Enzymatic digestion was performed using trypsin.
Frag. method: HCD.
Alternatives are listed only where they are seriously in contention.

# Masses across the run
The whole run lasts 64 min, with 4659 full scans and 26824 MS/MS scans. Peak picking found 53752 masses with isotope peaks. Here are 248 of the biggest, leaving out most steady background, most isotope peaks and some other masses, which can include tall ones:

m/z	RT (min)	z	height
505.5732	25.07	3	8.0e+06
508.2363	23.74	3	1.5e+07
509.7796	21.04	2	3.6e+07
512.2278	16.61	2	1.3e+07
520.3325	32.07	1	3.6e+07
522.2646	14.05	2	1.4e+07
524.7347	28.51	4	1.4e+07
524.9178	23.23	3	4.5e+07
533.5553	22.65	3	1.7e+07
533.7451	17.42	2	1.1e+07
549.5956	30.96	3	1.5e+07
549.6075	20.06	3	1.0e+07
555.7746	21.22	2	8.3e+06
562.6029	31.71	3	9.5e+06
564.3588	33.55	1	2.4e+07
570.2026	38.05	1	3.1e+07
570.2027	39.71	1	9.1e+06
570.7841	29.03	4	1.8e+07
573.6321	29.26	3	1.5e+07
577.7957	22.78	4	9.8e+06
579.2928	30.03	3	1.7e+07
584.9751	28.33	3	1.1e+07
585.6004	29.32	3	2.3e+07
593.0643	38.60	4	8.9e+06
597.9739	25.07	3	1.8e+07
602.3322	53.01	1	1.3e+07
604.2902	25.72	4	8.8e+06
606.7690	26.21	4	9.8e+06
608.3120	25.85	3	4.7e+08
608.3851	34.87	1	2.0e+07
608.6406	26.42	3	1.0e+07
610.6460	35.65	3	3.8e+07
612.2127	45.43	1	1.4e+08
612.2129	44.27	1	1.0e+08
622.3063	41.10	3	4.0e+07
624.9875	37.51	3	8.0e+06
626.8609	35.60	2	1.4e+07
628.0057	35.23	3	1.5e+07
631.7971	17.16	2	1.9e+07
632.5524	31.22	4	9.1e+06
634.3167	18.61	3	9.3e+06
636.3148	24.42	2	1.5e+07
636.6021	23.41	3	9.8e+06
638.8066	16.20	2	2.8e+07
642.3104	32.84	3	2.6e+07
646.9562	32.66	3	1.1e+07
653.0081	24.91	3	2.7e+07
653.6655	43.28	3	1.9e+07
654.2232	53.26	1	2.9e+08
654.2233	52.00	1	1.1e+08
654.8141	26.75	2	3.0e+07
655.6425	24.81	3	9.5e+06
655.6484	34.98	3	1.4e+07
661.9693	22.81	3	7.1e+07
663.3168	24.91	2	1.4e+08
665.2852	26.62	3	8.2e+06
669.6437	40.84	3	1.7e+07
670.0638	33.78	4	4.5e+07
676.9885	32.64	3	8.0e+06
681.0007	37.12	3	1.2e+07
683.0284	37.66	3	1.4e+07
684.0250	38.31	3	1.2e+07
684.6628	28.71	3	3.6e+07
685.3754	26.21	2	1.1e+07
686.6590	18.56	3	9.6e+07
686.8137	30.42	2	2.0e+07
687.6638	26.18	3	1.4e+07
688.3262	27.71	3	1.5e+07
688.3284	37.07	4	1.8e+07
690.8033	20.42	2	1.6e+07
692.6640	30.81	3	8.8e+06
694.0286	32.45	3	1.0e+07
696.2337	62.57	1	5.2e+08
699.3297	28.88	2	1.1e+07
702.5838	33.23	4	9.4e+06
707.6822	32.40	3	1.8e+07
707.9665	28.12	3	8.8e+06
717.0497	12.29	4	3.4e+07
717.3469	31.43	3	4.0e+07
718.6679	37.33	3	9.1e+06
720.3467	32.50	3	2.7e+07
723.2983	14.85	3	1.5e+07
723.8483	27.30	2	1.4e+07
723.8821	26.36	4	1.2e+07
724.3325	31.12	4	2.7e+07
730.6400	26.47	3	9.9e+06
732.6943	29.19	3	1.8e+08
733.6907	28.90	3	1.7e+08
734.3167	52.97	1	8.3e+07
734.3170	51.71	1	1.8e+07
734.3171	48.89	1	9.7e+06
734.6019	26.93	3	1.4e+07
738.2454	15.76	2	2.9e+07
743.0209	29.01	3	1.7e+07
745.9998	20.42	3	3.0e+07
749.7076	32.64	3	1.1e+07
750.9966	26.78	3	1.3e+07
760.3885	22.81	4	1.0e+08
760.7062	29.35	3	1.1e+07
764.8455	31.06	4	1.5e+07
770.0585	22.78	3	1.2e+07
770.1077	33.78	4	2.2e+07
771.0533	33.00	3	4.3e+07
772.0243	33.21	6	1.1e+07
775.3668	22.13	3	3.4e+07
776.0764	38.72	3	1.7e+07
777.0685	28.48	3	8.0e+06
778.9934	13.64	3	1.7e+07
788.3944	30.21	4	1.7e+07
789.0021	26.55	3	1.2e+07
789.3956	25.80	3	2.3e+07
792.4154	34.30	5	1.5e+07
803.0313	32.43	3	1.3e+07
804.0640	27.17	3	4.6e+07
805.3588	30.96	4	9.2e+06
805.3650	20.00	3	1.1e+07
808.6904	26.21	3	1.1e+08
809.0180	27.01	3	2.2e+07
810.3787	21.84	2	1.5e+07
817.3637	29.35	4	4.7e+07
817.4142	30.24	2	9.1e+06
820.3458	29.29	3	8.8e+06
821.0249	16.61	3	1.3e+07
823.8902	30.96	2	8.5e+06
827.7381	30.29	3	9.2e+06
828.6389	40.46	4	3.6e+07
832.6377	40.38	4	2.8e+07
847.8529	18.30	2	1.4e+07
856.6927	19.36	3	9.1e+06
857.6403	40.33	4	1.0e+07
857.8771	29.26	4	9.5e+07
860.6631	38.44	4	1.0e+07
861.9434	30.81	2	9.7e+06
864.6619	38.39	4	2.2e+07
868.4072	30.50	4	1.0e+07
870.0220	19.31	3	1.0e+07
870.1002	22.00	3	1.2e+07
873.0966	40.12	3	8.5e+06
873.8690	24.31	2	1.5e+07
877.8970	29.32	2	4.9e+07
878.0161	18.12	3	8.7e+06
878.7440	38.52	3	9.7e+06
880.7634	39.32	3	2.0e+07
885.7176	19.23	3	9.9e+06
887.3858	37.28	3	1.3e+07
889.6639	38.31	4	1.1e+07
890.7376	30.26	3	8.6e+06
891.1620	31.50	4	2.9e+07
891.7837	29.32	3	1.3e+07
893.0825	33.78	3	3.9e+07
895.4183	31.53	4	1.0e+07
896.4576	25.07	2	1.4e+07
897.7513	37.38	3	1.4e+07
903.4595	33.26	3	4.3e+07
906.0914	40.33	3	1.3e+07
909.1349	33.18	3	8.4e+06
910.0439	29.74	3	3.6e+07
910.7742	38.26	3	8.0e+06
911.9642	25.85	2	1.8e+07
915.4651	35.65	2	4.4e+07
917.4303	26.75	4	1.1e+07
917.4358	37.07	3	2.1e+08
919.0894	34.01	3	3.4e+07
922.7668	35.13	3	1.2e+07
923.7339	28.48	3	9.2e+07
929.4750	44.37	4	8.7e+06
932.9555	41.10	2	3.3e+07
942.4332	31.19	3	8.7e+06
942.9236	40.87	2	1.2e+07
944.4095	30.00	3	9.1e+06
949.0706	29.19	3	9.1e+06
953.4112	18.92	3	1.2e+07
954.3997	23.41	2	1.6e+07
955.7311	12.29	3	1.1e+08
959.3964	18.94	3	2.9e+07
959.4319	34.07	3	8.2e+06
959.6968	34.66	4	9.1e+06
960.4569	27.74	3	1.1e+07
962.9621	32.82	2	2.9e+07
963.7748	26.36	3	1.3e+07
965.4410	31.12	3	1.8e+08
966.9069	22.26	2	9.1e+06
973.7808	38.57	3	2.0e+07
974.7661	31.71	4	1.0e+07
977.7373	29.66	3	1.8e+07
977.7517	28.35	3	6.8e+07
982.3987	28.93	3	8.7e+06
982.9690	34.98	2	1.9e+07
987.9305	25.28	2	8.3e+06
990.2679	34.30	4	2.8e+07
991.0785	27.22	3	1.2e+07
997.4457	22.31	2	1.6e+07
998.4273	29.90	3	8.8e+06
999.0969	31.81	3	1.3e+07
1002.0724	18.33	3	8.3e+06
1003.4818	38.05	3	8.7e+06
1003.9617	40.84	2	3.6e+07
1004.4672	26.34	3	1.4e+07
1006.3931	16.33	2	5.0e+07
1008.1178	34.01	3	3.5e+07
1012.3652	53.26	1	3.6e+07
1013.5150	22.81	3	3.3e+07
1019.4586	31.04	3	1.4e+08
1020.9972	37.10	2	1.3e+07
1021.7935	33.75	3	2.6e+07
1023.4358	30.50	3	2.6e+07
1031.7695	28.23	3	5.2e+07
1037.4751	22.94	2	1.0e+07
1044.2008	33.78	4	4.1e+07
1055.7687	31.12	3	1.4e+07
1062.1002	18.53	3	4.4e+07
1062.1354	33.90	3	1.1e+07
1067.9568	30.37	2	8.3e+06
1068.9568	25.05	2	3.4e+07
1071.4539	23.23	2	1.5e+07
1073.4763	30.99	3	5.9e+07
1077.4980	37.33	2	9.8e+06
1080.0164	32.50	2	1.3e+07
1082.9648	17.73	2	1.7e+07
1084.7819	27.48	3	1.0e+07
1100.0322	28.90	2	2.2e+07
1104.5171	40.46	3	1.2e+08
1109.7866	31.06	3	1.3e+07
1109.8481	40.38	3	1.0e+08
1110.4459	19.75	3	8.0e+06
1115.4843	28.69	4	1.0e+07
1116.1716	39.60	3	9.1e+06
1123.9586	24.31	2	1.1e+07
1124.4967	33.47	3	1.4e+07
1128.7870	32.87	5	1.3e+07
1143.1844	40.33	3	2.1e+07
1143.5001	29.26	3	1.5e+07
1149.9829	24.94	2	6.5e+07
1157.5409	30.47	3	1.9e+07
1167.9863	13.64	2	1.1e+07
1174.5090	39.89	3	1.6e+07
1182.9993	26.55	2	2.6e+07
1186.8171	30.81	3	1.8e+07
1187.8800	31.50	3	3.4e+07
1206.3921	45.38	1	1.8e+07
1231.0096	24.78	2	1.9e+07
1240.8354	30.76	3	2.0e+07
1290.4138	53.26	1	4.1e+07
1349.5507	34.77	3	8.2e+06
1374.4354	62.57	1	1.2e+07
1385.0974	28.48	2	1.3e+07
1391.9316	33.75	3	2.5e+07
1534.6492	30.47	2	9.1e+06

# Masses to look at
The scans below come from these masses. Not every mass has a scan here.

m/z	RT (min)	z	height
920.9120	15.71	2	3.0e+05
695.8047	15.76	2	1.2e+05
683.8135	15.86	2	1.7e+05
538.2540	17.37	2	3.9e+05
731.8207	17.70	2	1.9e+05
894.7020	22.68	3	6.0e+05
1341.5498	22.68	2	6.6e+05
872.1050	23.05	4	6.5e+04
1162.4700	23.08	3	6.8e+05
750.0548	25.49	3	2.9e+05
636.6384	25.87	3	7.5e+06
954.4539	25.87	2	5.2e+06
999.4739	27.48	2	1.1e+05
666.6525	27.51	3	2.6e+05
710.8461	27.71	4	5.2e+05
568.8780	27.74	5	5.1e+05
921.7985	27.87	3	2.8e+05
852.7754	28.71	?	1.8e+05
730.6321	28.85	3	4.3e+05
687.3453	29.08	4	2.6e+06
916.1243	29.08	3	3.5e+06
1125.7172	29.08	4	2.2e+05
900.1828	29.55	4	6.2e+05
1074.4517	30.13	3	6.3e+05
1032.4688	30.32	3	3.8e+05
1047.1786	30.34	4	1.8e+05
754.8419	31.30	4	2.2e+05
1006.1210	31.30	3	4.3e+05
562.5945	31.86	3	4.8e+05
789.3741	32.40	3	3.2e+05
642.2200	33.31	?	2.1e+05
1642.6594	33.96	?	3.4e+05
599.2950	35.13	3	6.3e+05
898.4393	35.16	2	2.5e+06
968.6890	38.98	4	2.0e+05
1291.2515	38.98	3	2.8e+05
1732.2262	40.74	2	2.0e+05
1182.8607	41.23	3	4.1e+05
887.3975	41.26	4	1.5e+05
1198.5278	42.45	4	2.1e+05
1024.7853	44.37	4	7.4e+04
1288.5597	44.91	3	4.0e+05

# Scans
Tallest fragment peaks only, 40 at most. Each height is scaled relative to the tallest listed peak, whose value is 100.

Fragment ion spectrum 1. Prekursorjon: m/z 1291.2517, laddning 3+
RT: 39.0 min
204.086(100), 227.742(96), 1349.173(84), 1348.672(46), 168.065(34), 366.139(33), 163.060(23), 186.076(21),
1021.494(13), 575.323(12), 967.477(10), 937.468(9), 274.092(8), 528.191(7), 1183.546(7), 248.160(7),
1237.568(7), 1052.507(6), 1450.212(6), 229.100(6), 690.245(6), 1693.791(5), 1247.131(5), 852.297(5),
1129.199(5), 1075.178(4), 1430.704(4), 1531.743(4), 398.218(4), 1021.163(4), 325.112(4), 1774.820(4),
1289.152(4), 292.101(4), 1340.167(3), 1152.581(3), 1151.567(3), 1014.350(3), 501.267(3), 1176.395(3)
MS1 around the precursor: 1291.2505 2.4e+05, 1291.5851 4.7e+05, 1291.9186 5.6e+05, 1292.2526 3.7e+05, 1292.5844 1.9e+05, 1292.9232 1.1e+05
Best hit: FIHGGANVTGFQLVDFNTPMVTK, glycosylated (about 1378 Da of glycan, composition uncertain) - fairly high
Marked peaks: {"248.160": "y2", "575.323": "y5", "937.468": "y8", "1052.507": "y9", "1151.567": "y10", "398.218": "b3", "168.065": "HexNAc-2H2O oxonium", "186.076": "HexNAc-H2O oxonium", "204.086": "HexNAc oxonium", "366.139": "HexHexNAc oxonium", "528.191": "Hex2HexNAc oxonium", "1021.163": "Y3³⁺", "1075.178": "Y4³⁺", "1129.199": "Y5³⁺", "1247.131": "Y0²⁺", "1348.672": "Y1²⁺", "1450.212": "Y2²⁺", "229.100": "internal PM", "1021.494": "Y3³⁺+i", "1349.173": "Y1²⁺+i"}

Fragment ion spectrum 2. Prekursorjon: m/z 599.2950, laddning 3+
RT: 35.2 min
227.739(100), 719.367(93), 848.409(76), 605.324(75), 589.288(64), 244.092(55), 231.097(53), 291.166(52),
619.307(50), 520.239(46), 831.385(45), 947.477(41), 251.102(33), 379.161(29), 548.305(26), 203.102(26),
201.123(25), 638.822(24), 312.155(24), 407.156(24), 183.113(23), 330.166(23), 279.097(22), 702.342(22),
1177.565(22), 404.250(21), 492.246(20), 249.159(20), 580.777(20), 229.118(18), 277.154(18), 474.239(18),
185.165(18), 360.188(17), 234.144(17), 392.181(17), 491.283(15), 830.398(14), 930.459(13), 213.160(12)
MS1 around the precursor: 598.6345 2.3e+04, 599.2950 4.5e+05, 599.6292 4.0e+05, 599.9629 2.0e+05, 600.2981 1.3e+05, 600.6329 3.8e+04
Best hit: GADYLVTEVENGGSLGSK - high
Marked peaks: {"234.144": "y2", "291.166": "y3", "404.250": "y4", "491.283": "y5", "548.305": "y6", "605.324": "y7", "719.367": "y8", "360.188": "y8²⁺", "848.409": "y9", "947.477": "y10", "474.239": "y10²⁺", "1177.565": "y12", "589.288": "y12²⁺", "638.822": "y13²⁺", "244.092": "b3", "407.156": "b4", "520.239": "b5", "619.307": "b6", "830.398": "y9-H2O", "580.777": "y12-NH3²⁺", "702.342": "b7-H2O", "831.385": "b8-H2O", "930.459": "b9-H2O", "379.161": "a4", "492.246": "a5", "183.113": "internal VT-H2O", "185.165": "internal LV-CO", "201.123": "internal VT", "203.102": "internal TE-CO", "213.160": "internal LV", "229.118": "internal EV", "231.097": "internal TE", "249.159": "internal YL-CO", "251.102": "internal DY-CO", "277.154": "internal YL", "279.097": "internal DY", "312.155": "internal VTE-H2O", "330.166": "internal VTE", "392.181": "internal DYL"}

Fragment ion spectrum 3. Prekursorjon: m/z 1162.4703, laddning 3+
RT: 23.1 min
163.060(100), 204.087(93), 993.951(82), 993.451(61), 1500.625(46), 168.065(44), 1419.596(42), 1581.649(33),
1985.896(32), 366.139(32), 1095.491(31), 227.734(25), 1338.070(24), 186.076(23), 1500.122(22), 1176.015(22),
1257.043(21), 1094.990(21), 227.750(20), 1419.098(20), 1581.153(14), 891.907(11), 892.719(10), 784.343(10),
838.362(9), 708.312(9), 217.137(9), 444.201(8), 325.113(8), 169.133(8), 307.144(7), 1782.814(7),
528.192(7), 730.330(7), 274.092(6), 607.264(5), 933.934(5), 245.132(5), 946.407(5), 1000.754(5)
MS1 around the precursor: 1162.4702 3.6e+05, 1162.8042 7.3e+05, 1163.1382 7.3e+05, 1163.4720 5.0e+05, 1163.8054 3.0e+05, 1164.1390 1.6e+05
Best hit: LMSTEASQNITYHC(cam)K with an N-glycan of about 1703 Da, composition not settled - fairly high
Marked peaks: {"307.144": "y2", "444.201": "y3", "607.264": "y4", "708.312": "y5", "245.132": "b2", "730.330": "b13-NH3²⁺", "217.137": "a2", "168.065": "HexNAc-2H2O oxonium", "186.076": "HexNAc-H2O oxonium", "204.087": "HexNAc oxonium", "366.139": "HexHexNAc oxonium", "528.192": "Hex2HexNAc oxonium", "784.343": "Y3³⁺", "838.362": "Y4³⁺", "891.907": "Y0²⁺", "993.451": "Y1²⁺", "1094.990": "Y2²⁺", "1176.015": "Y3²⁺", "1257.043": "Y4²⁺", "1338.070": "Y5²⁺", "1782.814": "Y0", "1985.896": "Y1", "993.951": "Y1²⁺+i", "1095.491": "Y2²⁺+i"}

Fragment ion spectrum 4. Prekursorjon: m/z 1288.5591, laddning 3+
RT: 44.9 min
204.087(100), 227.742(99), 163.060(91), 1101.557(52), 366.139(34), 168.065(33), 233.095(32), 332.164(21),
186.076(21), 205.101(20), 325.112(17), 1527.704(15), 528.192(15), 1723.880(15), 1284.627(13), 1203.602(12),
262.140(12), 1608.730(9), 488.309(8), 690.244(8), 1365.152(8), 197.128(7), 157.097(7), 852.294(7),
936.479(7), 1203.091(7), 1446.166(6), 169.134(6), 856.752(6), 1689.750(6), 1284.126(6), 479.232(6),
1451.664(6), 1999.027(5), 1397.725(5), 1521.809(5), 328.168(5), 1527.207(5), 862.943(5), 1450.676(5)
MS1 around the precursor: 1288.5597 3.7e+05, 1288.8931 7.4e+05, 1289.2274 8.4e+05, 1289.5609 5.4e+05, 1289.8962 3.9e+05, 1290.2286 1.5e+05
Best hit: TMVFPVMYLN(HexNAc2Hex9)ESVLIDK - fairly high
Marked peaks: {"262.140": "y2", "488.309": "y4", "233.095": "b2", "332.164": "b3", "479.232": "b4", "205.101": "a2", "168.065": "HexNAc-2H2O oxonium", "186.076": "HexNAc-H2O oxonium", "204.087": "HexNAc oxonium", "366.139": "HexHexNAc oxonium", "528.192": "Hex2HexNAc oxonium", "1101.557": "Y1²⁺", "1203.091": "Y2²⁺", "1284.126": "Y3²⁺", "1365.152": "Y4²⁺", "1446.166": "Y5²⁺", "1999.027": "Y0", "169.134": "internal PV-CO", "197.128": "internal PV", "328.168": "internal PVM", "1203.602": "Y2²⁺+i", "1284.627": "Y3²⁺+i"}

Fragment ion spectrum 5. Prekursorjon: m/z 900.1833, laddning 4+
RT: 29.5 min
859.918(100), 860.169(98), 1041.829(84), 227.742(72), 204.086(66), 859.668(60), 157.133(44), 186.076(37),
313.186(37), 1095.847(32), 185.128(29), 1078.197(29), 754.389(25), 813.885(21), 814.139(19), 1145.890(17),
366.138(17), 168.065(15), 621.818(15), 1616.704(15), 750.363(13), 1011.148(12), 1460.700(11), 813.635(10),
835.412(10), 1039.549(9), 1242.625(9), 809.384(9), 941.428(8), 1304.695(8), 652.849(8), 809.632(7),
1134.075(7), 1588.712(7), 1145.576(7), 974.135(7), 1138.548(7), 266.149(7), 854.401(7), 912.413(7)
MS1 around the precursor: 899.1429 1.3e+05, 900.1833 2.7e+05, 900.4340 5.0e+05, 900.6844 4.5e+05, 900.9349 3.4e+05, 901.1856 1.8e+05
Best hit: none found

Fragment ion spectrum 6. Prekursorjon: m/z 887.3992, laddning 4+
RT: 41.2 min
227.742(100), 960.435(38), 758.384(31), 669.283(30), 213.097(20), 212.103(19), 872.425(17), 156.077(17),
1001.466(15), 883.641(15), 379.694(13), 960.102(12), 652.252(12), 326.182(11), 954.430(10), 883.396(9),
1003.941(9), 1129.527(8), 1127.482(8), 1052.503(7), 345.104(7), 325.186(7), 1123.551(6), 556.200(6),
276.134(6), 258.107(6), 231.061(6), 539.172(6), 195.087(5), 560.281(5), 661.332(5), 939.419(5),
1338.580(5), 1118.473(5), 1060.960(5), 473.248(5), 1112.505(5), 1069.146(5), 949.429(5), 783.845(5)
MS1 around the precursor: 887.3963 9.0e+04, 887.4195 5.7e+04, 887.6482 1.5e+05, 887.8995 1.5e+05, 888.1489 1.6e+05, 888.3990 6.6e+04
Best hit: DDNPNLPPFQRPEAEAMC(cam)TSFQENPTSFLGH - fairly high
Marked peaks: {"156.077": "y1", "213.097": "y2", "326.182": "y3", "473.248": "y4", "560.281": "y5", "661.332": "y6", "758.384": "y7", "379.694": "y7²⁺", "872.425": "y8", "1001.466": "y9", "1129.527": "y10", "960.102": "y25³⁺", "231.061": "b2", "345.104": "b3", "556.200": "b5", "669.283": "b6", "195.087": "y2-H2O", "1112.505": "y10-NH3", "1118.473": "y20-NH3²⁺", "539.172": "b5-NH3", "652.252": "b6-NH3", "1127.482": "b20-NH3²⁺", "212.103": "internal NP", "258.107": "internal QE", "276.134": "internal FQ", "325.186": "internal PNL", "960.435": "y25³⁺+i"}

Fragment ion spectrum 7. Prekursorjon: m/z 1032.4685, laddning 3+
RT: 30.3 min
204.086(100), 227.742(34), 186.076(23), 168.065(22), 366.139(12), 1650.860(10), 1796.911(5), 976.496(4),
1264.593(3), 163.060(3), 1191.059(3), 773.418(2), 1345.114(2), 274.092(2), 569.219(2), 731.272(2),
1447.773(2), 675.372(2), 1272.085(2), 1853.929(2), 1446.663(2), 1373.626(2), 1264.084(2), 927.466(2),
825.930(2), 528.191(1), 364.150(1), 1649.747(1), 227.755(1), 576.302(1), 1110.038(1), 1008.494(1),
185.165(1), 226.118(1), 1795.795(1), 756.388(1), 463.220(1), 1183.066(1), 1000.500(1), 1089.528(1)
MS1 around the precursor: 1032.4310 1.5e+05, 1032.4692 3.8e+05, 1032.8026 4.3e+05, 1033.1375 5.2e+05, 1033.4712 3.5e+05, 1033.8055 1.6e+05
Best hit: no reliable match

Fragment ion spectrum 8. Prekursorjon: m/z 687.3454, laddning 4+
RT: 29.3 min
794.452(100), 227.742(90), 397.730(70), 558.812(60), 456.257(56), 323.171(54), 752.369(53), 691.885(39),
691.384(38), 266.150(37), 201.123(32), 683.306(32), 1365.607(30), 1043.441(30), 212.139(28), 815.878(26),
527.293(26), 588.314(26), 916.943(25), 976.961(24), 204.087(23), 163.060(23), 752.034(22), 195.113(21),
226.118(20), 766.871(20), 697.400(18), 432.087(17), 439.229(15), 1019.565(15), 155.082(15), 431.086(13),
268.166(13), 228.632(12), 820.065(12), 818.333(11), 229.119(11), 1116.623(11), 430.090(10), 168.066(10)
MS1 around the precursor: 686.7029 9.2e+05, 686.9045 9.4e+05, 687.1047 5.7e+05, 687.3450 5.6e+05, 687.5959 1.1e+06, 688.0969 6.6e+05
Best hit: YSEATEHPGAPPQPPAPPQPGLAPPSR - fairly high
Marked peaks: {"456.257": "y4", "228.632": "y4²⁺", "527.293": "y5", "697.400": "y7", "794.452": "y8", "397.730": "y8²⁺", "1019.565": "y10", "1116.623": "y11", "558.812": "y11²⁺", "691.384": "y14²⁺", "818.333": "b7", "1043.441": "b10", "1365.607": "b13", "683.306": "b13²⁺", "815.878": "b16²⁺", "976.961": "b19²⁺", "439.229": "y4-NH3", "155.082": "internal PG", "195.113": "internal PP", "226.118": "internal PQ", "266.150": "internal APP", "268.166": "internal PGL", "323.171": "internal PPQ", "588.314": "internal PPQPPA", "691.885": "y14²⁺+i"}

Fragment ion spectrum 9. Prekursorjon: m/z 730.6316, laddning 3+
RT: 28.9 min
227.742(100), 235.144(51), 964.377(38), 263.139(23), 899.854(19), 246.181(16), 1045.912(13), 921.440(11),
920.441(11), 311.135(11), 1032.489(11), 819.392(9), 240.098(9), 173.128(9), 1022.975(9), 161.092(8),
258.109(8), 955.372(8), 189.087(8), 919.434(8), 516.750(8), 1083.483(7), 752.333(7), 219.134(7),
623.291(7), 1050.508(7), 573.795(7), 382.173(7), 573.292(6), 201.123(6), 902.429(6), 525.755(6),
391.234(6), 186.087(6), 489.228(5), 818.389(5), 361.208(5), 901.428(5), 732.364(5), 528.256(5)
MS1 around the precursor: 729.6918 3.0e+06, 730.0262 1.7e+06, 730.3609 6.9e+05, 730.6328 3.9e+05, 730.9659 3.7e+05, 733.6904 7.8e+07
Best hit: VYEGMMHSSC(cam)QQEMMDVK - fairly high
Marked peaks: {"246.181": "y2", "361.208": "y3", "623.291": "y5", "752.333": "y6", "899.854": "y15²⁺", "964.377": "y16²⁺", "1045.912": "y17²⁺", "263.139": "b2", "955.372": "y16-H2O²⁺", "235.144": "a2"}

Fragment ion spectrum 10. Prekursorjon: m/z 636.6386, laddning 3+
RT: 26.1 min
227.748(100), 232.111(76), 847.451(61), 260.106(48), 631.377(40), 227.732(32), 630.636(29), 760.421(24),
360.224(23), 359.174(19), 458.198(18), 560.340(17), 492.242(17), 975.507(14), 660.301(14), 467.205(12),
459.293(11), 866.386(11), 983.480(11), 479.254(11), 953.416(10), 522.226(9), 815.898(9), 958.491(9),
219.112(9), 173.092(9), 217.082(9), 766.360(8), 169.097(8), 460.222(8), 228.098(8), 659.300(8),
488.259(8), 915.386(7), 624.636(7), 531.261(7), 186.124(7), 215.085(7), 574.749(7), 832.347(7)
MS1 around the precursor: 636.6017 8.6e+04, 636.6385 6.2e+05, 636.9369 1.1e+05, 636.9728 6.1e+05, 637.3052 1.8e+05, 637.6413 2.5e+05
Best hit: C(cam)VVTAEDGTQSEATVNVK - high
Marked peaks: {"360.224": "y3", "459.293": "y4", "560.340": "y5", "631.377": "y6", "760.421": "y7", "847.451": "y8", "975.507": "y9", "488.259": "y9²⁺", "260.106": "b2", "359.174": "b3", "460.222": "b4", "531.261": "b5", "660.301": "b6", "832.347": "b8", "958.491": "y9-NH3", "479.254": "y9-H2O²⁺", "766.360": "y15-H2O²⁺", "815.898": "y16-H2O²⁺", "915.386": "b9-H2O", "232.111": "a2", "630.636": "precursor-H2O³⁺", "173.092": "internal TA", "217.082": "internal SE"}

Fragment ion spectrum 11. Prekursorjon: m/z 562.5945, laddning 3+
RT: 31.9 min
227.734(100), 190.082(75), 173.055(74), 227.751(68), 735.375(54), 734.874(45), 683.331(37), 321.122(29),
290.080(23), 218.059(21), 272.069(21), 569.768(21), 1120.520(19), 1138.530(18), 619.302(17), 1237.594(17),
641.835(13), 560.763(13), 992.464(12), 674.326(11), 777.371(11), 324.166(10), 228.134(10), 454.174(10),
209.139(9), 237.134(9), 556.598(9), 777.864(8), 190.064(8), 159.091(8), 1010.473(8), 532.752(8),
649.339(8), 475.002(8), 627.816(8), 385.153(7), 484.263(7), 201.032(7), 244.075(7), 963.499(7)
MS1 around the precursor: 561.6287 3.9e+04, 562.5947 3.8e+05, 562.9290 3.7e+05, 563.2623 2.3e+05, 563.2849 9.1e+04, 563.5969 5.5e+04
Best hit: EC(cam)ISVHVGQAGVQMGN - fairly high
Marked peaks: {"190.082": "y2", "321.122": "y3", "290.080": "b2", "1010.473": "b9", "1138.530": "b11", "569.768": "b11²⁺", "1237.594": "b12", "619.302": "b12²⁺", "683.331": "b13²⁺", "173.055": "y2-NH3", "272.069": "b2-H2O", "385.153": "b3-H2O", "992.464": "b9-H2O", "1120.520": "b11-H2O", "560.763": "b11-H2O²⁺", "674.326": "b13-H2O²⁺", "209.139": "internal VH-CO", "228.134": "internal VQ", "237.134": "internal VH", "324.166": "internal SVH"}

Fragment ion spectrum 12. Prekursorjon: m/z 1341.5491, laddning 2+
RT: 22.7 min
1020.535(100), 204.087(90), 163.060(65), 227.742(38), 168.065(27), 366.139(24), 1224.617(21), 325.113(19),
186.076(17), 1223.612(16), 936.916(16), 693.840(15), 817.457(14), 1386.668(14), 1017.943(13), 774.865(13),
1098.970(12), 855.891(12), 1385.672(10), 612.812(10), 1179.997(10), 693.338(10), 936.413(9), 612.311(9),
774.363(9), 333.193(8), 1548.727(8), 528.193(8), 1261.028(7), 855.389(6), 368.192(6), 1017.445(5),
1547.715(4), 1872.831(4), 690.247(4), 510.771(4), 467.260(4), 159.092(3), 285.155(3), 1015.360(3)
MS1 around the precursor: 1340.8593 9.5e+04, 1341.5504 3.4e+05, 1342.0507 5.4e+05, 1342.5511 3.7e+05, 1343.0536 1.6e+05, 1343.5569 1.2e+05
Best hit: VNATVWK with an N-glycan of about 1865 Da, composition not settled - fairly high
Marked peaks: {"333.193": "y2", "285.155": "b3", "368.192": "b4-H2O", "467.260": "b5-H2O", "168.065": "HexNAc-2H2O oxonium", "186.076": "HexNAc-H2O oxonium", "204.087": "HexNAc oxonium", "366.139": "HexHexNAc oxonium", "510.771": "Y1²⁺", "528.193": "Hex2HexNAc oxonium", "612.311": "Y2²⁺", "693.338": "Y3²⁺", "774.363": "Y4²⁺", "817.457": "Y0", "855.389": "Y5²⁺", "1020.535": "Y1", "1223.612": "Y2", "1385.672": "Y3", "1547.715": "Y4", "159.092": "immonium W", "612.812": "Y2²⁺+i", "693.840": "Y3²⁺+i", "774.865": "Y4²⁺+i", "855.891": "Y5²⁺+i", "1224.617": "Y2+i", "1386.668": "Y3+i"}

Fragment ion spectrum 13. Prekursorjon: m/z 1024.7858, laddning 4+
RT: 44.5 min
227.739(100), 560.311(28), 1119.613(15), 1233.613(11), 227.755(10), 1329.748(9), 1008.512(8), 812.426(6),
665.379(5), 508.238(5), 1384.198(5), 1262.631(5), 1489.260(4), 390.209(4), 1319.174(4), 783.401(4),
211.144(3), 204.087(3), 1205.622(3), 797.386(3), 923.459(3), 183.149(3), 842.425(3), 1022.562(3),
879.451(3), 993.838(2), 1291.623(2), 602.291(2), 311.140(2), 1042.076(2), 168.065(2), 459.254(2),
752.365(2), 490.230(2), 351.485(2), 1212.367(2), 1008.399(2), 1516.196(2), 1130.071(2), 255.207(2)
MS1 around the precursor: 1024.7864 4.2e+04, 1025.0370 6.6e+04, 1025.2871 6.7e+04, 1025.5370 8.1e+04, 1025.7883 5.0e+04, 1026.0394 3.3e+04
Best hit: RPASEQAGPPELPPPPPPAEPPPTDLMPLPPLPLPDGSAR - low
Marked peaks: {"390.209": "y4", "602.291": "y6", "812.426": "y8", "1022.562": "y10", "1119.613": "y11", "560.311": "y11²⁺", "1329.748": "y13", "665.379": "y13²⁺", "797.386": "b8", "1233.613": "b12", "1008.512": "b20²⁺", "1384.198": "b27²⁺", "1489.260": "b29²⁺", "1205.622": "a12", "508.238": "internal PPPTD"}

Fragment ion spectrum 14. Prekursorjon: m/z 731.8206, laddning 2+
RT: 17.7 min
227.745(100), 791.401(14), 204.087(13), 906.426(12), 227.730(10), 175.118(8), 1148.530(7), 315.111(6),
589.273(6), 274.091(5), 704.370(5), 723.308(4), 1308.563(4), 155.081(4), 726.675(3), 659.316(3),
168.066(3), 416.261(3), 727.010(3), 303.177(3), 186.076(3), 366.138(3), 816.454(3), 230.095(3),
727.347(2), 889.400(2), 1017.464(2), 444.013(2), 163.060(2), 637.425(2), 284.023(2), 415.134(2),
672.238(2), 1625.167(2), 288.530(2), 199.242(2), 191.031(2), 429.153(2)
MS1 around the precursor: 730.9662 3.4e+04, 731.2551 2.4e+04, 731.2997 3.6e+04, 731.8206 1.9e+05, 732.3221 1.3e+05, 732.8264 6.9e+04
Best hit: GPC(cam)NQDSSNSLQR - high
Marked peaks: {"175.118": "y1", "303.177": "y2", "416.261": "y3", "704.370": "y6", "791.401": "y7", "906.426": "y8", "1148.530": "y10", "1308.563": "y11", "155.081": "b2", "315.111": "b3", "429.153": "b4", "672.238": "b6", "889.400": "y8-NH3", "1017.464": "y9-NH3", "723.308": "precursor-NH3²⁺"}

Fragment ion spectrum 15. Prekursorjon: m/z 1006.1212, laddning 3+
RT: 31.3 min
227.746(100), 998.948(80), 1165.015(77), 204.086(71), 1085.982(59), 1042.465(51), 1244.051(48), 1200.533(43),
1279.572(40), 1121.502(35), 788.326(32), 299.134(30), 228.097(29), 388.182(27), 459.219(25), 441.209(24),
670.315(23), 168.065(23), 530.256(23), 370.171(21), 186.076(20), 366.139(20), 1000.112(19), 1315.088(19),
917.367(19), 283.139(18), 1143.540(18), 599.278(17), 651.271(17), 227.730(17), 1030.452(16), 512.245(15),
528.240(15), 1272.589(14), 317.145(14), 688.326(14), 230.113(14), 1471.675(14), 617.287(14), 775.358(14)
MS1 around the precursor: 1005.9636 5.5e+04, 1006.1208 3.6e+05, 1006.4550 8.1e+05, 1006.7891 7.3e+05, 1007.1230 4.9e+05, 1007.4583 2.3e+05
Best hit: ASSAAAASASASSPAGGGGEAQELLEHC(cam)GVC(cam)R - high
Marked peaks: {"651.271": "y5", "788.326": "y6", "917.367": "y7", "1030.452": "y8", "1143.540": "y9", "1272.589": "y10", "1471.675": "y12", "998.948": "y19²⁺", "1042.465": "y20²⁺", "1085.982": "y21²⁺", "1121.502": "y22²⁺", "1165.015": "y23²⁺", "1200.533": "y24²⁺", "1244.051": "y25²⁺", "1279.572": "y26²⁺", "1315.088": "y27²⁺", "317.145": "b4", "388.182": "b5", "459.219": "b6", "530.256": "b7", "617.287": "b8", "688.326": "b9", "775.358": "b10", "228.097": "b3-H2O", "299.134": "b4-H2O", "370.171": "b5-H2O", "441.209": "b6-H2O", "512.245": "b7-H2O", "599.278": "b8-H2O", "670.315": "b9-H2O", "1000.112": "precursor-H2O³⁺", "230.113": "internal SAA", "283.139": "internal PAGG"}

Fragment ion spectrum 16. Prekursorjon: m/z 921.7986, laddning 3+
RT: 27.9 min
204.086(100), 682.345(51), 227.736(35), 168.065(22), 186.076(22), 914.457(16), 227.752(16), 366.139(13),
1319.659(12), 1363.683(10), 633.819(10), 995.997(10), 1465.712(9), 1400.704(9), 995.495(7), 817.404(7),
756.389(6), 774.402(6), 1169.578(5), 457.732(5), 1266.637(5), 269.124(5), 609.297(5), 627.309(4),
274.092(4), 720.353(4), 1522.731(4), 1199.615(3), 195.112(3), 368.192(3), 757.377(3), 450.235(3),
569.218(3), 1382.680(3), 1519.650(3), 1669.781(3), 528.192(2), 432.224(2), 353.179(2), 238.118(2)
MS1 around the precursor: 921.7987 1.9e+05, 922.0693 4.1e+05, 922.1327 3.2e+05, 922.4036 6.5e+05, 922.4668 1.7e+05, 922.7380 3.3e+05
Best hit: TTVNTTGVPGNVSATPPPSAPPPSGSGTSK - low
Marked peaks: {"720.353": "y8", "817.404": "y9", "914.457": "y10", "457.732": "y10²⁺", "1169.578": "y13", "1266.637": "y14", "633.819": "y14²⁺", "1363.683": "y15", "682.345": "y15²⁺", "995.495": "y22²⁺", "774.402": "b8", "1400.704": "b15", "756.389": "b8-H2O", "757.377": "b8-NH3", "1382.680": "b15-H2O", "269.124": "internal PGN", "353.179": "internal PPSA", "368.192": "internal VPGN", "450.235": "internal PPPSA", "995.997": "y22²⁺+i"}

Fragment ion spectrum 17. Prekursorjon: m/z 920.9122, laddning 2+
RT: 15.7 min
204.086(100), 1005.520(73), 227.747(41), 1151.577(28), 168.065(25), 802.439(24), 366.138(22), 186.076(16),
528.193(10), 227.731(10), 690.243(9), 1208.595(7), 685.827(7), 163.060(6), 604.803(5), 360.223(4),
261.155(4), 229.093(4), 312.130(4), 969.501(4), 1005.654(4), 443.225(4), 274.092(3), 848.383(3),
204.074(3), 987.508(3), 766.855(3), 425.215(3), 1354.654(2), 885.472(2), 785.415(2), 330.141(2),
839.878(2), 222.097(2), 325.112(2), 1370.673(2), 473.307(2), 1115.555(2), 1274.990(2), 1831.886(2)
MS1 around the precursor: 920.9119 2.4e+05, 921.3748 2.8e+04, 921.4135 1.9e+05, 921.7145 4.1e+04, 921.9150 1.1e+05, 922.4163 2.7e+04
Best hit: N(HexNAc2Hex3Fuc1)NTIVNK - fairly high
Marked peaks: {"261.155": "y2", "360.223": "y3", "473.307": "y4", "229.093": "b2", "330.141": "b3", "443.225": "b4", "312.130": "b3-H2O", "425.215": "b4-H2O", "168.065": "HexNAc-2H2O oxonium", "186.076": "HexNAc-H2O oxonium", "204.086": "HexNAc oxonium", "366.138": "HexHexNAc oxonium", "528.193": "Hex2HexNAc oxonium", "604.803": "Y2²⁺", "685.827": "Y3²⁺", "766.855": "Y4²⁺", "802.439": "Y0", "1005.520": "Y1", "1151.577": "Y1+Fuc", "1208.595": "Y2", "1354.654": "Y2+Fuc"}

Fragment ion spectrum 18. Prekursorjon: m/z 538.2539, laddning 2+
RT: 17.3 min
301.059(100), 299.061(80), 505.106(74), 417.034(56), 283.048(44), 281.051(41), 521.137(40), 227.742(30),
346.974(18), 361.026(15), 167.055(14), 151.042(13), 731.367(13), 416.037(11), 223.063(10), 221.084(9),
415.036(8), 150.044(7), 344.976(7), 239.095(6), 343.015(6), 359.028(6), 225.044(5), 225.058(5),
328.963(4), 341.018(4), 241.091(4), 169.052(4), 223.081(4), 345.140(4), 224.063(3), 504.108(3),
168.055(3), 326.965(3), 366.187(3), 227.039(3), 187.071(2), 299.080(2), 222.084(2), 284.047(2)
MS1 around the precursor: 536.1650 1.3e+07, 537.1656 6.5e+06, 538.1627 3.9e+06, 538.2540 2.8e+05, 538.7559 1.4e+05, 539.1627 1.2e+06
Best hit: ASGEPSVESGR - low
Marked peaks: {"731.367": "y7", "366.187": "y7²⁺", "345.140": "b4"}

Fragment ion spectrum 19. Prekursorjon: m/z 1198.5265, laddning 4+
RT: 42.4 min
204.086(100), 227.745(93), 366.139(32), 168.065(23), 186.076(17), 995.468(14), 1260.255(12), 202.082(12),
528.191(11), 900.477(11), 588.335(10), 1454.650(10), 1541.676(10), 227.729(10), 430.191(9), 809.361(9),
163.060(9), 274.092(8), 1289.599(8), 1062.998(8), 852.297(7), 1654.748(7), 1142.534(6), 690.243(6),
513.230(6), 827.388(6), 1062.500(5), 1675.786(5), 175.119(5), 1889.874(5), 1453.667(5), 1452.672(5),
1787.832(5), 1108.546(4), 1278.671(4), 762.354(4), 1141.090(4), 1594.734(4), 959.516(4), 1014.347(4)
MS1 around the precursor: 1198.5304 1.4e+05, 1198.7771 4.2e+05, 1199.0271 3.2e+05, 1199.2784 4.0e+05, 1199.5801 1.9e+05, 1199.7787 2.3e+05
Best hit: none found

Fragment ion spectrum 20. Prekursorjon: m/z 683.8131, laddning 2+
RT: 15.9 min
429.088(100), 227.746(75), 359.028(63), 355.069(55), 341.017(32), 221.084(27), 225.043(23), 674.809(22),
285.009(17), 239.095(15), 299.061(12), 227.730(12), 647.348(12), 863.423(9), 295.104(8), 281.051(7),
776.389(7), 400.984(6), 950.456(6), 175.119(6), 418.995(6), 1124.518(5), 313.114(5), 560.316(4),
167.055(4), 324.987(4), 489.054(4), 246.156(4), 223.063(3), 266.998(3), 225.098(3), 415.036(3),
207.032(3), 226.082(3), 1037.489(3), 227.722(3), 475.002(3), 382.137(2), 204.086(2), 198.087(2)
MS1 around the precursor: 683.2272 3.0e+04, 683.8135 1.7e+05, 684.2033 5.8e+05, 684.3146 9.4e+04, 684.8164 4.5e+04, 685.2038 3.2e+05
Best hit: QNSSSSESGGSIAR - high
Marked peaks: {"175.119": "y1", "246.156": "y2", "560.316": "y6", "647.348": "y7", "776.389": "y8", "863.423": "y9", "950.456": "y10", "1037.489": "y11", "1124.518": "y12", "225.098": "b2-H2O", "226.082": "b2-NH3", "313.114": "b3-NH3", "674.809": "precursor-H2O²⁺"}

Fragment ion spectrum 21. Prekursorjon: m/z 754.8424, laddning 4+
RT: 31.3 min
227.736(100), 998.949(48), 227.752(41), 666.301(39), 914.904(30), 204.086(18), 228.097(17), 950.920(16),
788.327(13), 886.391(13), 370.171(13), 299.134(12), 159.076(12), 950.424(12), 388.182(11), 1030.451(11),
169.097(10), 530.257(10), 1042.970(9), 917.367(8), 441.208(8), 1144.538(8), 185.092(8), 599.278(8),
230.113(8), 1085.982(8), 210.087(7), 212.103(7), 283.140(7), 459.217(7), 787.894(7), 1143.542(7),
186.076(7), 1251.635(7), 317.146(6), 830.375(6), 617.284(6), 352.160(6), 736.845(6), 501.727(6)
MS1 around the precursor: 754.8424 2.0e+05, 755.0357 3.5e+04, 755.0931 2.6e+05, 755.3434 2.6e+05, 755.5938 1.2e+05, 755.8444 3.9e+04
Same neutral mass as scan 15, at another charge and at about the same time. The peaks in common include scan 15's b7, b8, y6, y7, y8, y9, y19²⁺ and y21²⁺.
Best hit: ASSAAAASASASSPAGGGGEAQELLEHC(cam)GVC(cam)R - fairly high
Marked peaks: {"788.327": "y6", "917.367": "y7", "1030.451": "y8", "1143.542": "y9", "886.391": "y16²⁺", "914.904": "y17²⁺", "950.424": "y18²⁺", "998.949": "y19²⁺", "666.301": "y19³⁺", "1085.982": "y21²⁺", "159.076": "b2", "317.146": "b4", "388.182": "b5", "459.217": "b6", "530.257": "b7", "617.284": "b8", "228.097": "b3-H2O", "299.134": "b4-H2O", "370.171": "b5-H2O", "441.208": "b6-H2O", "599.278": "b8-H2O", "169.097": "internal PA", "185.092": "internal SP", "212.103": "internal SAA-H2O", "230.113": "internal SAA", "283.140": "internal PAGG", "950.920": "y18²⁺+i", "1144.538": "y9+i"}

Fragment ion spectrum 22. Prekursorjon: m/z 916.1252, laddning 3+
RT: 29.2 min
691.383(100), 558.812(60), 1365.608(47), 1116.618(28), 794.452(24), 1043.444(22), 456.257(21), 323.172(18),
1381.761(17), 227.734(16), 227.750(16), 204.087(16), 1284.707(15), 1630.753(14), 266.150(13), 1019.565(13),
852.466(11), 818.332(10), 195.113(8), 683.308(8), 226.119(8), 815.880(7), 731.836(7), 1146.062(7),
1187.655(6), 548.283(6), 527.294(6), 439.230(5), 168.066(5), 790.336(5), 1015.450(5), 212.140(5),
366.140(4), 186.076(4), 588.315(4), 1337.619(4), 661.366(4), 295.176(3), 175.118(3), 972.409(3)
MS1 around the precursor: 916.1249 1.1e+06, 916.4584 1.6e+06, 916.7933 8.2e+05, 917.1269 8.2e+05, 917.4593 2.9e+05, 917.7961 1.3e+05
The same neutral mass as scan 8, in a different charge state and at about the same time. The peaks in common include scan 8's b16²⁺, y4, y5, y8, y10, y11, y11²⁺ and y14²⁺.
Best hit: YSEATEHPGAPPQPPAPPQPGLAPPSR - fairly high
Marked peaks: {"175.118": "y1", "456.257": "y4", "527.294": "y5", "794.452": "y8", "1019.565": "y10", "1116.618": "y11", "558.812": "y11²⁺", "1187.655": "y12", "1284.707": "y13", "1381.761": "y14", "691.383": "y14²⁺", "852.466": "y17²⁺", "818.332": "b7", "972.409": "b9", "1043.444": "b10", "1365.608": "b13", "683.308": "b13²⁺", "731.836": "b14²⁺", "1630.753": "b16", "815.880": "b16²⁺", "1146.062": "b23²⁺", "439.230": "y4-NH3", "790.336": "a7", "1015.450": "a10", "1337.619": "a13", "195.113": "internal PP", "226.119": "internal PQ", "266.150": "internal APP", "323.172": "internal PPQ", "548.283": "internal PGAPPQ", "588.315": "internal PPQPPA"}

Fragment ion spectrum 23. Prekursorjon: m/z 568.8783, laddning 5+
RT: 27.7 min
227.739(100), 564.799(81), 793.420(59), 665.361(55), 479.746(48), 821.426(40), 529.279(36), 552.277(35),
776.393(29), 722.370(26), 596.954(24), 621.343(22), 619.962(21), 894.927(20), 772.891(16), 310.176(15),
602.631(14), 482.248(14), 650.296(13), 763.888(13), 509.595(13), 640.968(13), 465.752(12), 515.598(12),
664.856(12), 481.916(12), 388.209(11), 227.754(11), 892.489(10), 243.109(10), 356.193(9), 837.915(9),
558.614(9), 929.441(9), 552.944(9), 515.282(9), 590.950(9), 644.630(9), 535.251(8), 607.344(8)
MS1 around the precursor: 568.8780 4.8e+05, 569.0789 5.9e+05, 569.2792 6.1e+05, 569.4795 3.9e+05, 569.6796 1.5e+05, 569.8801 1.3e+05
Best hit: RPTIESHHVAISDTEDC(cam)VQLNQYK - high
Marked peaks: {"310.176": "y2", "552.277": "y4", "665.361": "y5", "793.420": "y6", "892.489": "y7", "821.426": "b7", "479.746": "b8²⁺", "529.279": "b9²⁺", "564.799": "b10²⁺", "621.343": "b11²⁺", "664.856": "b12²⁺", "722.370": "b13²⁺", "481.916": "b13³⁺", "772.891": "b14²⁺", "515.598": "b14³⁺", "558.614": "b15³⁺", "894.927": "b16²⁺", "596.954": "b16³⁺", "650.296": "b17³⁺", "535.251": "y4-NH3", "776.393": "y6-NH3", "763.888": "b14-H2O²⁺", "243.109": "internal NQ", "356.193": "internal QLN", "482.248": "b13³⁺+i"}

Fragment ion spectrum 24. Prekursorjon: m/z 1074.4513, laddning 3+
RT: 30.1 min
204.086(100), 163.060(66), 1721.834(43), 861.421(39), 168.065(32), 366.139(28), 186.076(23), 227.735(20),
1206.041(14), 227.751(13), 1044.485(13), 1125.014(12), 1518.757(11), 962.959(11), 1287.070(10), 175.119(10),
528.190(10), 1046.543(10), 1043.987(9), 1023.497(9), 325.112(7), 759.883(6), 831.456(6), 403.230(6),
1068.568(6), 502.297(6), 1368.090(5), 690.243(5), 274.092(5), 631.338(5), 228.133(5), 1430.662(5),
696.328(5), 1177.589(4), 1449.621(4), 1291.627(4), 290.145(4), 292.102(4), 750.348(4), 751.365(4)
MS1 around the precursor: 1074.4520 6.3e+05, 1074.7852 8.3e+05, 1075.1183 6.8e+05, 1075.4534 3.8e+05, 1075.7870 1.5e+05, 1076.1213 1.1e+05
Best hit: VQNMSQSIEVLDR plus an N-glycan near 1703 Da; its composition is open - fairly high
Marked peaks: {"175.119": "y1", "290.145": "y2", "403.230": "y3", "502.297": "y4", "631.338": "y5", "831.456": "y7", "1046.543": "y9", "1177.589": "y10", "1291.627": "y11", "228.133": "b2", "168.065": "HexNAc-2H2O oxonium", "186.076": "HexNAc-H2O oxonium", "204.086": "HexNAc oxonium", "366.139": "HexHexNAc oxonium", "528.190": "Hex2HexNAc oxonium", "696.328": "Y3³⁺", "750.348": "Y4³⁺", "759.883": "Y0²⁺", "861.421": "Y1²⁺", "962.959": "Y2²⁺", "1043.987": "Y3²⁺", "1125.014": "Y4²⁺", "1206.041": "Y5²⁺", "1518.757": "Y0", "1721.834": "Y1", "1044.485": "Y3²⁺+i"}

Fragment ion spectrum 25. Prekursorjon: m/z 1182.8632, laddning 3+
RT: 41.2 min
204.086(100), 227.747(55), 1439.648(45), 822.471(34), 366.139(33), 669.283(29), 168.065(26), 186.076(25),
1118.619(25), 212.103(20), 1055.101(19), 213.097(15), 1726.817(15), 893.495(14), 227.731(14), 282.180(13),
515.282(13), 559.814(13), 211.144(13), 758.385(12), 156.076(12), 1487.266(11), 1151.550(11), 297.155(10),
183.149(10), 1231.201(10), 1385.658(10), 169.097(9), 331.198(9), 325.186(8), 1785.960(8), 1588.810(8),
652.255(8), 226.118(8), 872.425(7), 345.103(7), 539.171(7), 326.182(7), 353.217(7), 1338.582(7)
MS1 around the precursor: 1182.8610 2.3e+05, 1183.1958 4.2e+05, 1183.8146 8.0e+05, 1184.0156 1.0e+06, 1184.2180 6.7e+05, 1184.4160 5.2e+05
Same neutral mass as scan 6, at another charge and at about the same time. The peaks in common include scan 6's b3, b6, y1, y2, y3, y7 and y8.
Best hit: DDNPNLPPFQRPEAEAMC(cam)TSFQENPTSFLGH - low
Marked peaks: {"156.076": "y1", "213.097": "y2", "326.182": "y3", "758.385": "y7", "872.425": "y8", "1439.648": "y25²⁺", "345.103": "b3", "669.283": "b6", "539.171": "b5-NH3", "652.255": "b6-NH3", "325.186": "internal PNL"}

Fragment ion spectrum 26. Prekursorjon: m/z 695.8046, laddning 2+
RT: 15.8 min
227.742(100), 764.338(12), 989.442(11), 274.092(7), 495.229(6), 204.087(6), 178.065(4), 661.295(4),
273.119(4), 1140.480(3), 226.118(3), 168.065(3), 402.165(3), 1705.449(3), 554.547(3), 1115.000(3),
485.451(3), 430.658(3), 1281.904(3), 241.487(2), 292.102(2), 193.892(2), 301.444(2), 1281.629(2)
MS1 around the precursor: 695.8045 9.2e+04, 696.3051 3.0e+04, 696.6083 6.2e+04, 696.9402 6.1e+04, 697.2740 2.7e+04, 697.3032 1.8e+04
Best hit: SGQEPQPSGSC(cam)TR - fairly high
Marked peaks: {"764.338": "y7", "989.442": "y9", "495.229": "y9²⁺", "273.119": "b3", "402.165": "b4"}

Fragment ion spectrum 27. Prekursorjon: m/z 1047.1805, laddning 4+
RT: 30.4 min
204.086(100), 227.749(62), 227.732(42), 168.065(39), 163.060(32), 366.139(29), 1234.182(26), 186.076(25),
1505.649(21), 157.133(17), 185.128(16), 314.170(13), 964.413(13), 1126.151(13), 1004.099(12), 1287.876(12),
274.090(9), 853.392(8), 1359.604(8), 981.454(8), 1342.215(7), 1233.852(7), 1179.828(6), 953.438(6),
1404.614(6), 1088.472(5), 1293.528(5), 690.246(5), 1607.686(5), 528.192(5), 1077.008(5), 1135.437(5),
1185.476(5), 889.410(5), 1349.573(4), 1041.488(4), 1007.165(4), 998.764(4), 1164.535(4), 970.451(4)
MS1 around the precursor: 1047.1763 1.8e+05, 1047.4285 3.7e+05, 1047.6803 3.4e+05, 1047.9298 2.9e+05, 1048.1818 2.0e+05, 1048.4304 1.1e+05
Best hit: unidentified

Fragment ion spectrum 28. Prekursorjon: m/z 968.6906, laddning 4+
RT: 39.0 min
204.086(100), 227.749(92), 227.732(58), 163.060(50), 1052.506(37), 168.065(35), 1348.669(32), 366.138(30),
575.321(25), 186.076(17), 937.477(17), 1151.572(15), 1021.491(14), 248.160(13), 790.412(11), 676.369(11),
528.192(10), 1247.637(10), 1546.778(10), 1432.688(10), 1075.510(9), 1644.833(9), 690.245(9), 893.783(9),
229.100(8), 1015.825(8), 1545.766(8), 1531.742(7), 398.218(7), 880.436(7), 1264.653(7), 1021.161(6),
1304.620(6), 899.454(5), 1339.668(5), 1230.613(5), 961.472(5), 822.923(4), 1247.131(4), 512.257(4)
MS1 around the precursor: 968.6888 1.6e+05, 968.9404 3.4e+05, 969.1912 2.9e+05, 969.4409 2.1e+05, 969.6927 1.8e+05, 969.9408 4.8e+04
Best hit: FIHGGAN(HexNAc2Hex6)VTGFQLVDFNTPMVTK - fairly high
Marked peaks: {"248.160": "y2", "575.321": "y5", "676.369": "y6", "790.412": "y7", "937.477": "y8", "1052.506": "y9", "1151.572": "y10", "1264.653": "y11", "398.218": "b3", "512.257": "b5", "1247.637": "y11-NH3", "880.436": "b9-NH3", "168.065": "HexNAc-2H2O oxonium", "186.076": "HexNAc-H2O oxonium", "204.086": "HexNAc oxonium", "366.138": "HexHexNAc oxonium", "528.192": "Hex2HexNAc oxonium", "899.454": "Y1³⁺", "1021.161": "Y3³⁺", "1247.131": "Y0²⁺", "1348.669": "Y1²⁺", "229.100": "internal PM", "1021.491": "Y3³⁺+i"}

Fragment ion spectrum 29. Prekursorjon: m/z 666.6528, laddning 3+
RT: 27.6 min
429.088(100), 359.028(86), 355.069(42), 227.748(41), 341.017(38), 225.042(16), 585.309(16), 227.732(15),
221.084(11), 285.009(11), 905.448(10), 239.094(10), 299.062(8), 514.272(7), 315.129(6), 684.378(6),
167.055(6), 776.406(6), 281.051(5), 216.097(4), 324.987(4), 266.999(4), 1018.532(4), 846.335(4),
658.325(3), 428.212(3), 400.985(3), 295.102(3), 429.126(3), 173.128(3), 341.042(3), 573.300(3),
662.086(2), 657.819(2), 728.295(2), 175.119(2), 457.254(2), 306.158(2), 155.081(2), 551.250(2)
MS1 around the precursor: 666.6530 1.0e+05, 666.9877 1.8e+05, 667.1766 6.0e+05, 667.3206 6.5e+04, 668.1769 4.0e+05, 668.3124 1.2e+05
Best hit: SWGSGGGQEPGVSQVAGGQPR - fairly high
Marked peaks: {"175.119": "y1", "457.254": "y4", "514.272": "y5", "585.309": "y6", "684.378": "y7", "846.335": "b9"}

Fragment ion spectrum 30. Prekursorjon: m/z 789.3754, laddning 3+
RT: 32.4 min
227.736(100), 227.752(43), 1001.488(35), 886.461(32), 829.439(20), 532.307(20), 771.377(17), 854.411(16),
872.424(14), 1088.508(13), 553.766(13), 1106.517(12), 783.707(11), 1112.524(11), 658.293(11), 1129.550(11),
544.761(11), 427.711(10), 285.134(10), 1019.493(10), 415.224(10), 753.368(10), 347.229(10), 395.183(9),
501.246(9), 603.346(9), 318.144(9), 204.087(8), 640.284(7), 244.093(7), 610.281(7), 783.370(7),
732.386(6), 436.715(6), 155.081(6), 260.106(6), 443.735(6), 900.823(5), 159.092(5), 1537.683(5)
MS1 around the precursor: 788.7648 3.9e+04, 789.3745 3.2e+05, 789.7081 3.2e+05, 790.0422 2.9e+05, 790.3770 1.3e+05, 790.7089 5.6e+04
Best hit: HFQGTSITFSMQDGPEAGQTVK - high
Marked peaks: {"347.229": "y3", "532.307": "y5", "603.346": "y6", "732.386": "y7", "829.439": "y8", "415.224": "y8²⁺", "886.461": "y9", "443.735": "y9²⁺", "1001.488": "y10", "501.246": "y10²⁺", "1129.550": "y11", "285.134": "b2", "658.293": "b6", "771.377": "b7", "872.424": "b8", "436.715": "b8²⁺", "1019.493": "b9", "1106.517": "b10", "553.766": "b10²⁺", "1537.683": "b14", "1112.524": "y11-NH3", "395.183": "b3-H2O", "640.284": "b6-H2O", "753.368": "b7-H2O", "854.411": "b8-H2O", "427.711": "b8-H2O²⁺", "1088.508": "b10-H2O", "544.761": "b10-H2O²⁺", "610.281": "b11-H2O²⁺", "783.370": "precursor-H2O³⁺", "155.081": "internal GP", "244.093": "internal QD", "260.106": "internal MQ", "783.707": "precursor-H2O³⁺+i"}

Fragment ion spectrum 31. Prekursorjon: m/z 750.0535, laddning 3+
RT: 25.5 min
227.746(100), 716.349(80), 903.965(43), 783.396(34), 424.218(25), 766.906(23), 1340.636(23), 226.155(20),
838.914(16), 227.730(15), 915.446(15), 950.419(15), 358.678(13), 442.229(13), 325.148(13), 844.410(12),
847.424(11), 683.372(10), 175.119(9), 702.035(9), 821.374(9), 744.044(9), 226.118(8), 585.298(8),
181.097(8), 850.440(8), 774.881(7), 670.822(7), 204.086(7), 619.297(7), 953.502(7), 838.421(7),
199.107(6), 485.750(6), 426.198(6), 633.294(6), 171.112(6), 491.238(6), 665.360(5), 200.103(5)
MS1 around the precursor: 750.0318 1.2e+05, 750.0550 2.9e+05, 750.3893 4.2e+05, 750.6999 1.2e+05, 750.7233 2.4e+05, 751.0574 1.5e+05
Best hit: SGPTVLQPKPEAQAQPQMQGR - high
Marked peaks: {"175.119": "y1", "491.238": "y4", "619.297": "y5", "716.349": "y6", "358.678": "y6²⁺", "844.410": "y7", "915.446": "y8", "1340.636": "y12", "670.822": "y12²⁺", "783.396": "y14²⁺", "847.424": "y15²⁺", "903.965": "y16²⁺", "953.502": "y17²⁺", "702.035": "y19³⁺", "442.229": "b5", "683.372": "b7", "766.906": "b15²⁺", "774.881": "y14-NH3²⁺", "838.421": "y15-H2O²⁺", "838.914": "y15-NH3²⁺", "325.148": "b4-H2O", "424.218": "b5-H2O", "665.360": "b7-H2O", "744.044": "precursor-H2O³⁺", "171.112": "internal PT-CO", "181.097": "internal PT-H2O", "199.107": "internal PT", "200.103": "internal AQ", "226.118": "internal QP", "226.155": "internal PK", "426.198": "internal PEAQ"}

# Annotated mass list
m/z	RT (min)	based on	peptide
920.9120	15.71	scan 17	N(HexNAc2Hex3Fuc1)NTIVNK
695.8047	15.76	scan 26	SGQEPQPSGSC(cam)TR
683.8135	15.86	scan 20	QNSSSSESGGSIAR
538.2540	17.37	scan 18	ASGEPSVESGR (uncertain)
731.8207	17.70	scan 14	GPC(cam)NQDSSNSLQR
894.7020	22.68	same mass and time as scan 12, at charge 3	VNATVWK, glycosylated (about 1865 Da of glycan, composition uncertain)
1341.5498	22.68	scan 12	VNATVWK plus an N-glycan near 1865 Da; its composition is open
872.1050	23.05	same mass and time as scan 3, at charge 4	LMSTEASQNITYHC(cam)K with an N-glycan of about 1703 Da, composition not settled
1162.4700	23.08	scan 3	LMSTEASQNITYHC(cam)K with an N-glycan of about 1703 Da, composition not settled
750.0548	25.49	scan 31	SGPTVLQPKPEAQAQPQMQGR
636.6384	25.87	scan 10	C(cam)VVTAEDGTQSEATVNVK
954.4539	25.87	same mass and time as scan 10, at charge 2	C(cam)VVTAEDGTQSEATVNVK
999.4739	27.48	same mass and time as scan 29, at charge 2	SWGSGGGQEPGVSQVAGGQPR
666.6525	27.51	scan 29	SWGSGGGQEPGVSQVAGGQPR
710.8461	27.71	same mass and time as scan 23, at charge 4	RPTIESHHVAISDTEDC(cam)VQLNQYK
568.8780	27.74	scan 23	RPTIESHHVAISDTEDC(cam)VQLNQYK
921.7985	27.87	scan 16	TTVNTTGVPGNVSATPPPSAPPPSGSGTSK (uncertain)
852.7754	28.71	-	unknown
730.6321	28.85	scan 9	VYEGMMHSSC(cam)QQEMMDVK
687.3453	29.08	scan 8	YSEATEHPGAPPQPPAPPQPGLAPPSR
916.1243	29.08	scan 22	YSEATEHPGAPPQPPAPPQPGLAPPSR
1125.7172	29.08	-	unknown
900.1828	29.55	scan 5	unknown
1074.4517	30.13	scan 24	VQNMSQSIEVLDR carrying about 1703 Da of N-glycan of unsettled composition
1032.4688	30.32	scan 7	unknown
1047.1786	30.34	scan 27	unknown
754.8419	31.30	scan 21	ASSAAAASASASSPAGGGGEAQELLEHC(cam)GVC(cam)R
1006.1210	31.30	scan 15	ASSAAAASASASSPAGGGGEAQELLEHC(cam)GVC(cam)R
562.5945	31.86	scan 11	EC(cam)ISVHVGQAGVQMGN
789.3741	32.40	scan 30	HFQGTSITFSMQDGPEAGQTVK
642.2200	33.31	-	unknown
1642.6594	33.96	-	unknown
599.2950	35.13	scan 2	GADYLVTEVENGGSLGSK
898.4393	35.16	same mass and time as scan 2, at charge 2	GADYLVTEVENGGSLGSK
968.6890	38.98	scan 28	FIHGGAN(HexNAc2Hex6)VTGFQLVDFNTPMVTK
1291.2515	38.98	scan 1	FIHGGANVTGFQLVDFNTPMVTK, glycosylated (about 1378 Da of glycan, composition uncertain)
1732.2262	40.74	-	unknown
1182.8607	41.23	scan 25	DDNPNLPPFQRPEAEAMC(cam)TSFQENPTSFLGH (uncertain)
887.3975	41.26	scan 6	DDNPNLPPFQRPEAEAMC(cam)TSFQENPTSFLGH
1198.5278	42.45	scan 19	unknown
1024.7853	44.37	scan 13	RPASEQAGPPELPPPPPPAEPPPTDLMPLPPLPLPDGSAR (uncertain)
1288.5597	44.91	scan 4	TMVFPVMYLN(HexNAc2Hex9)ESVLIDK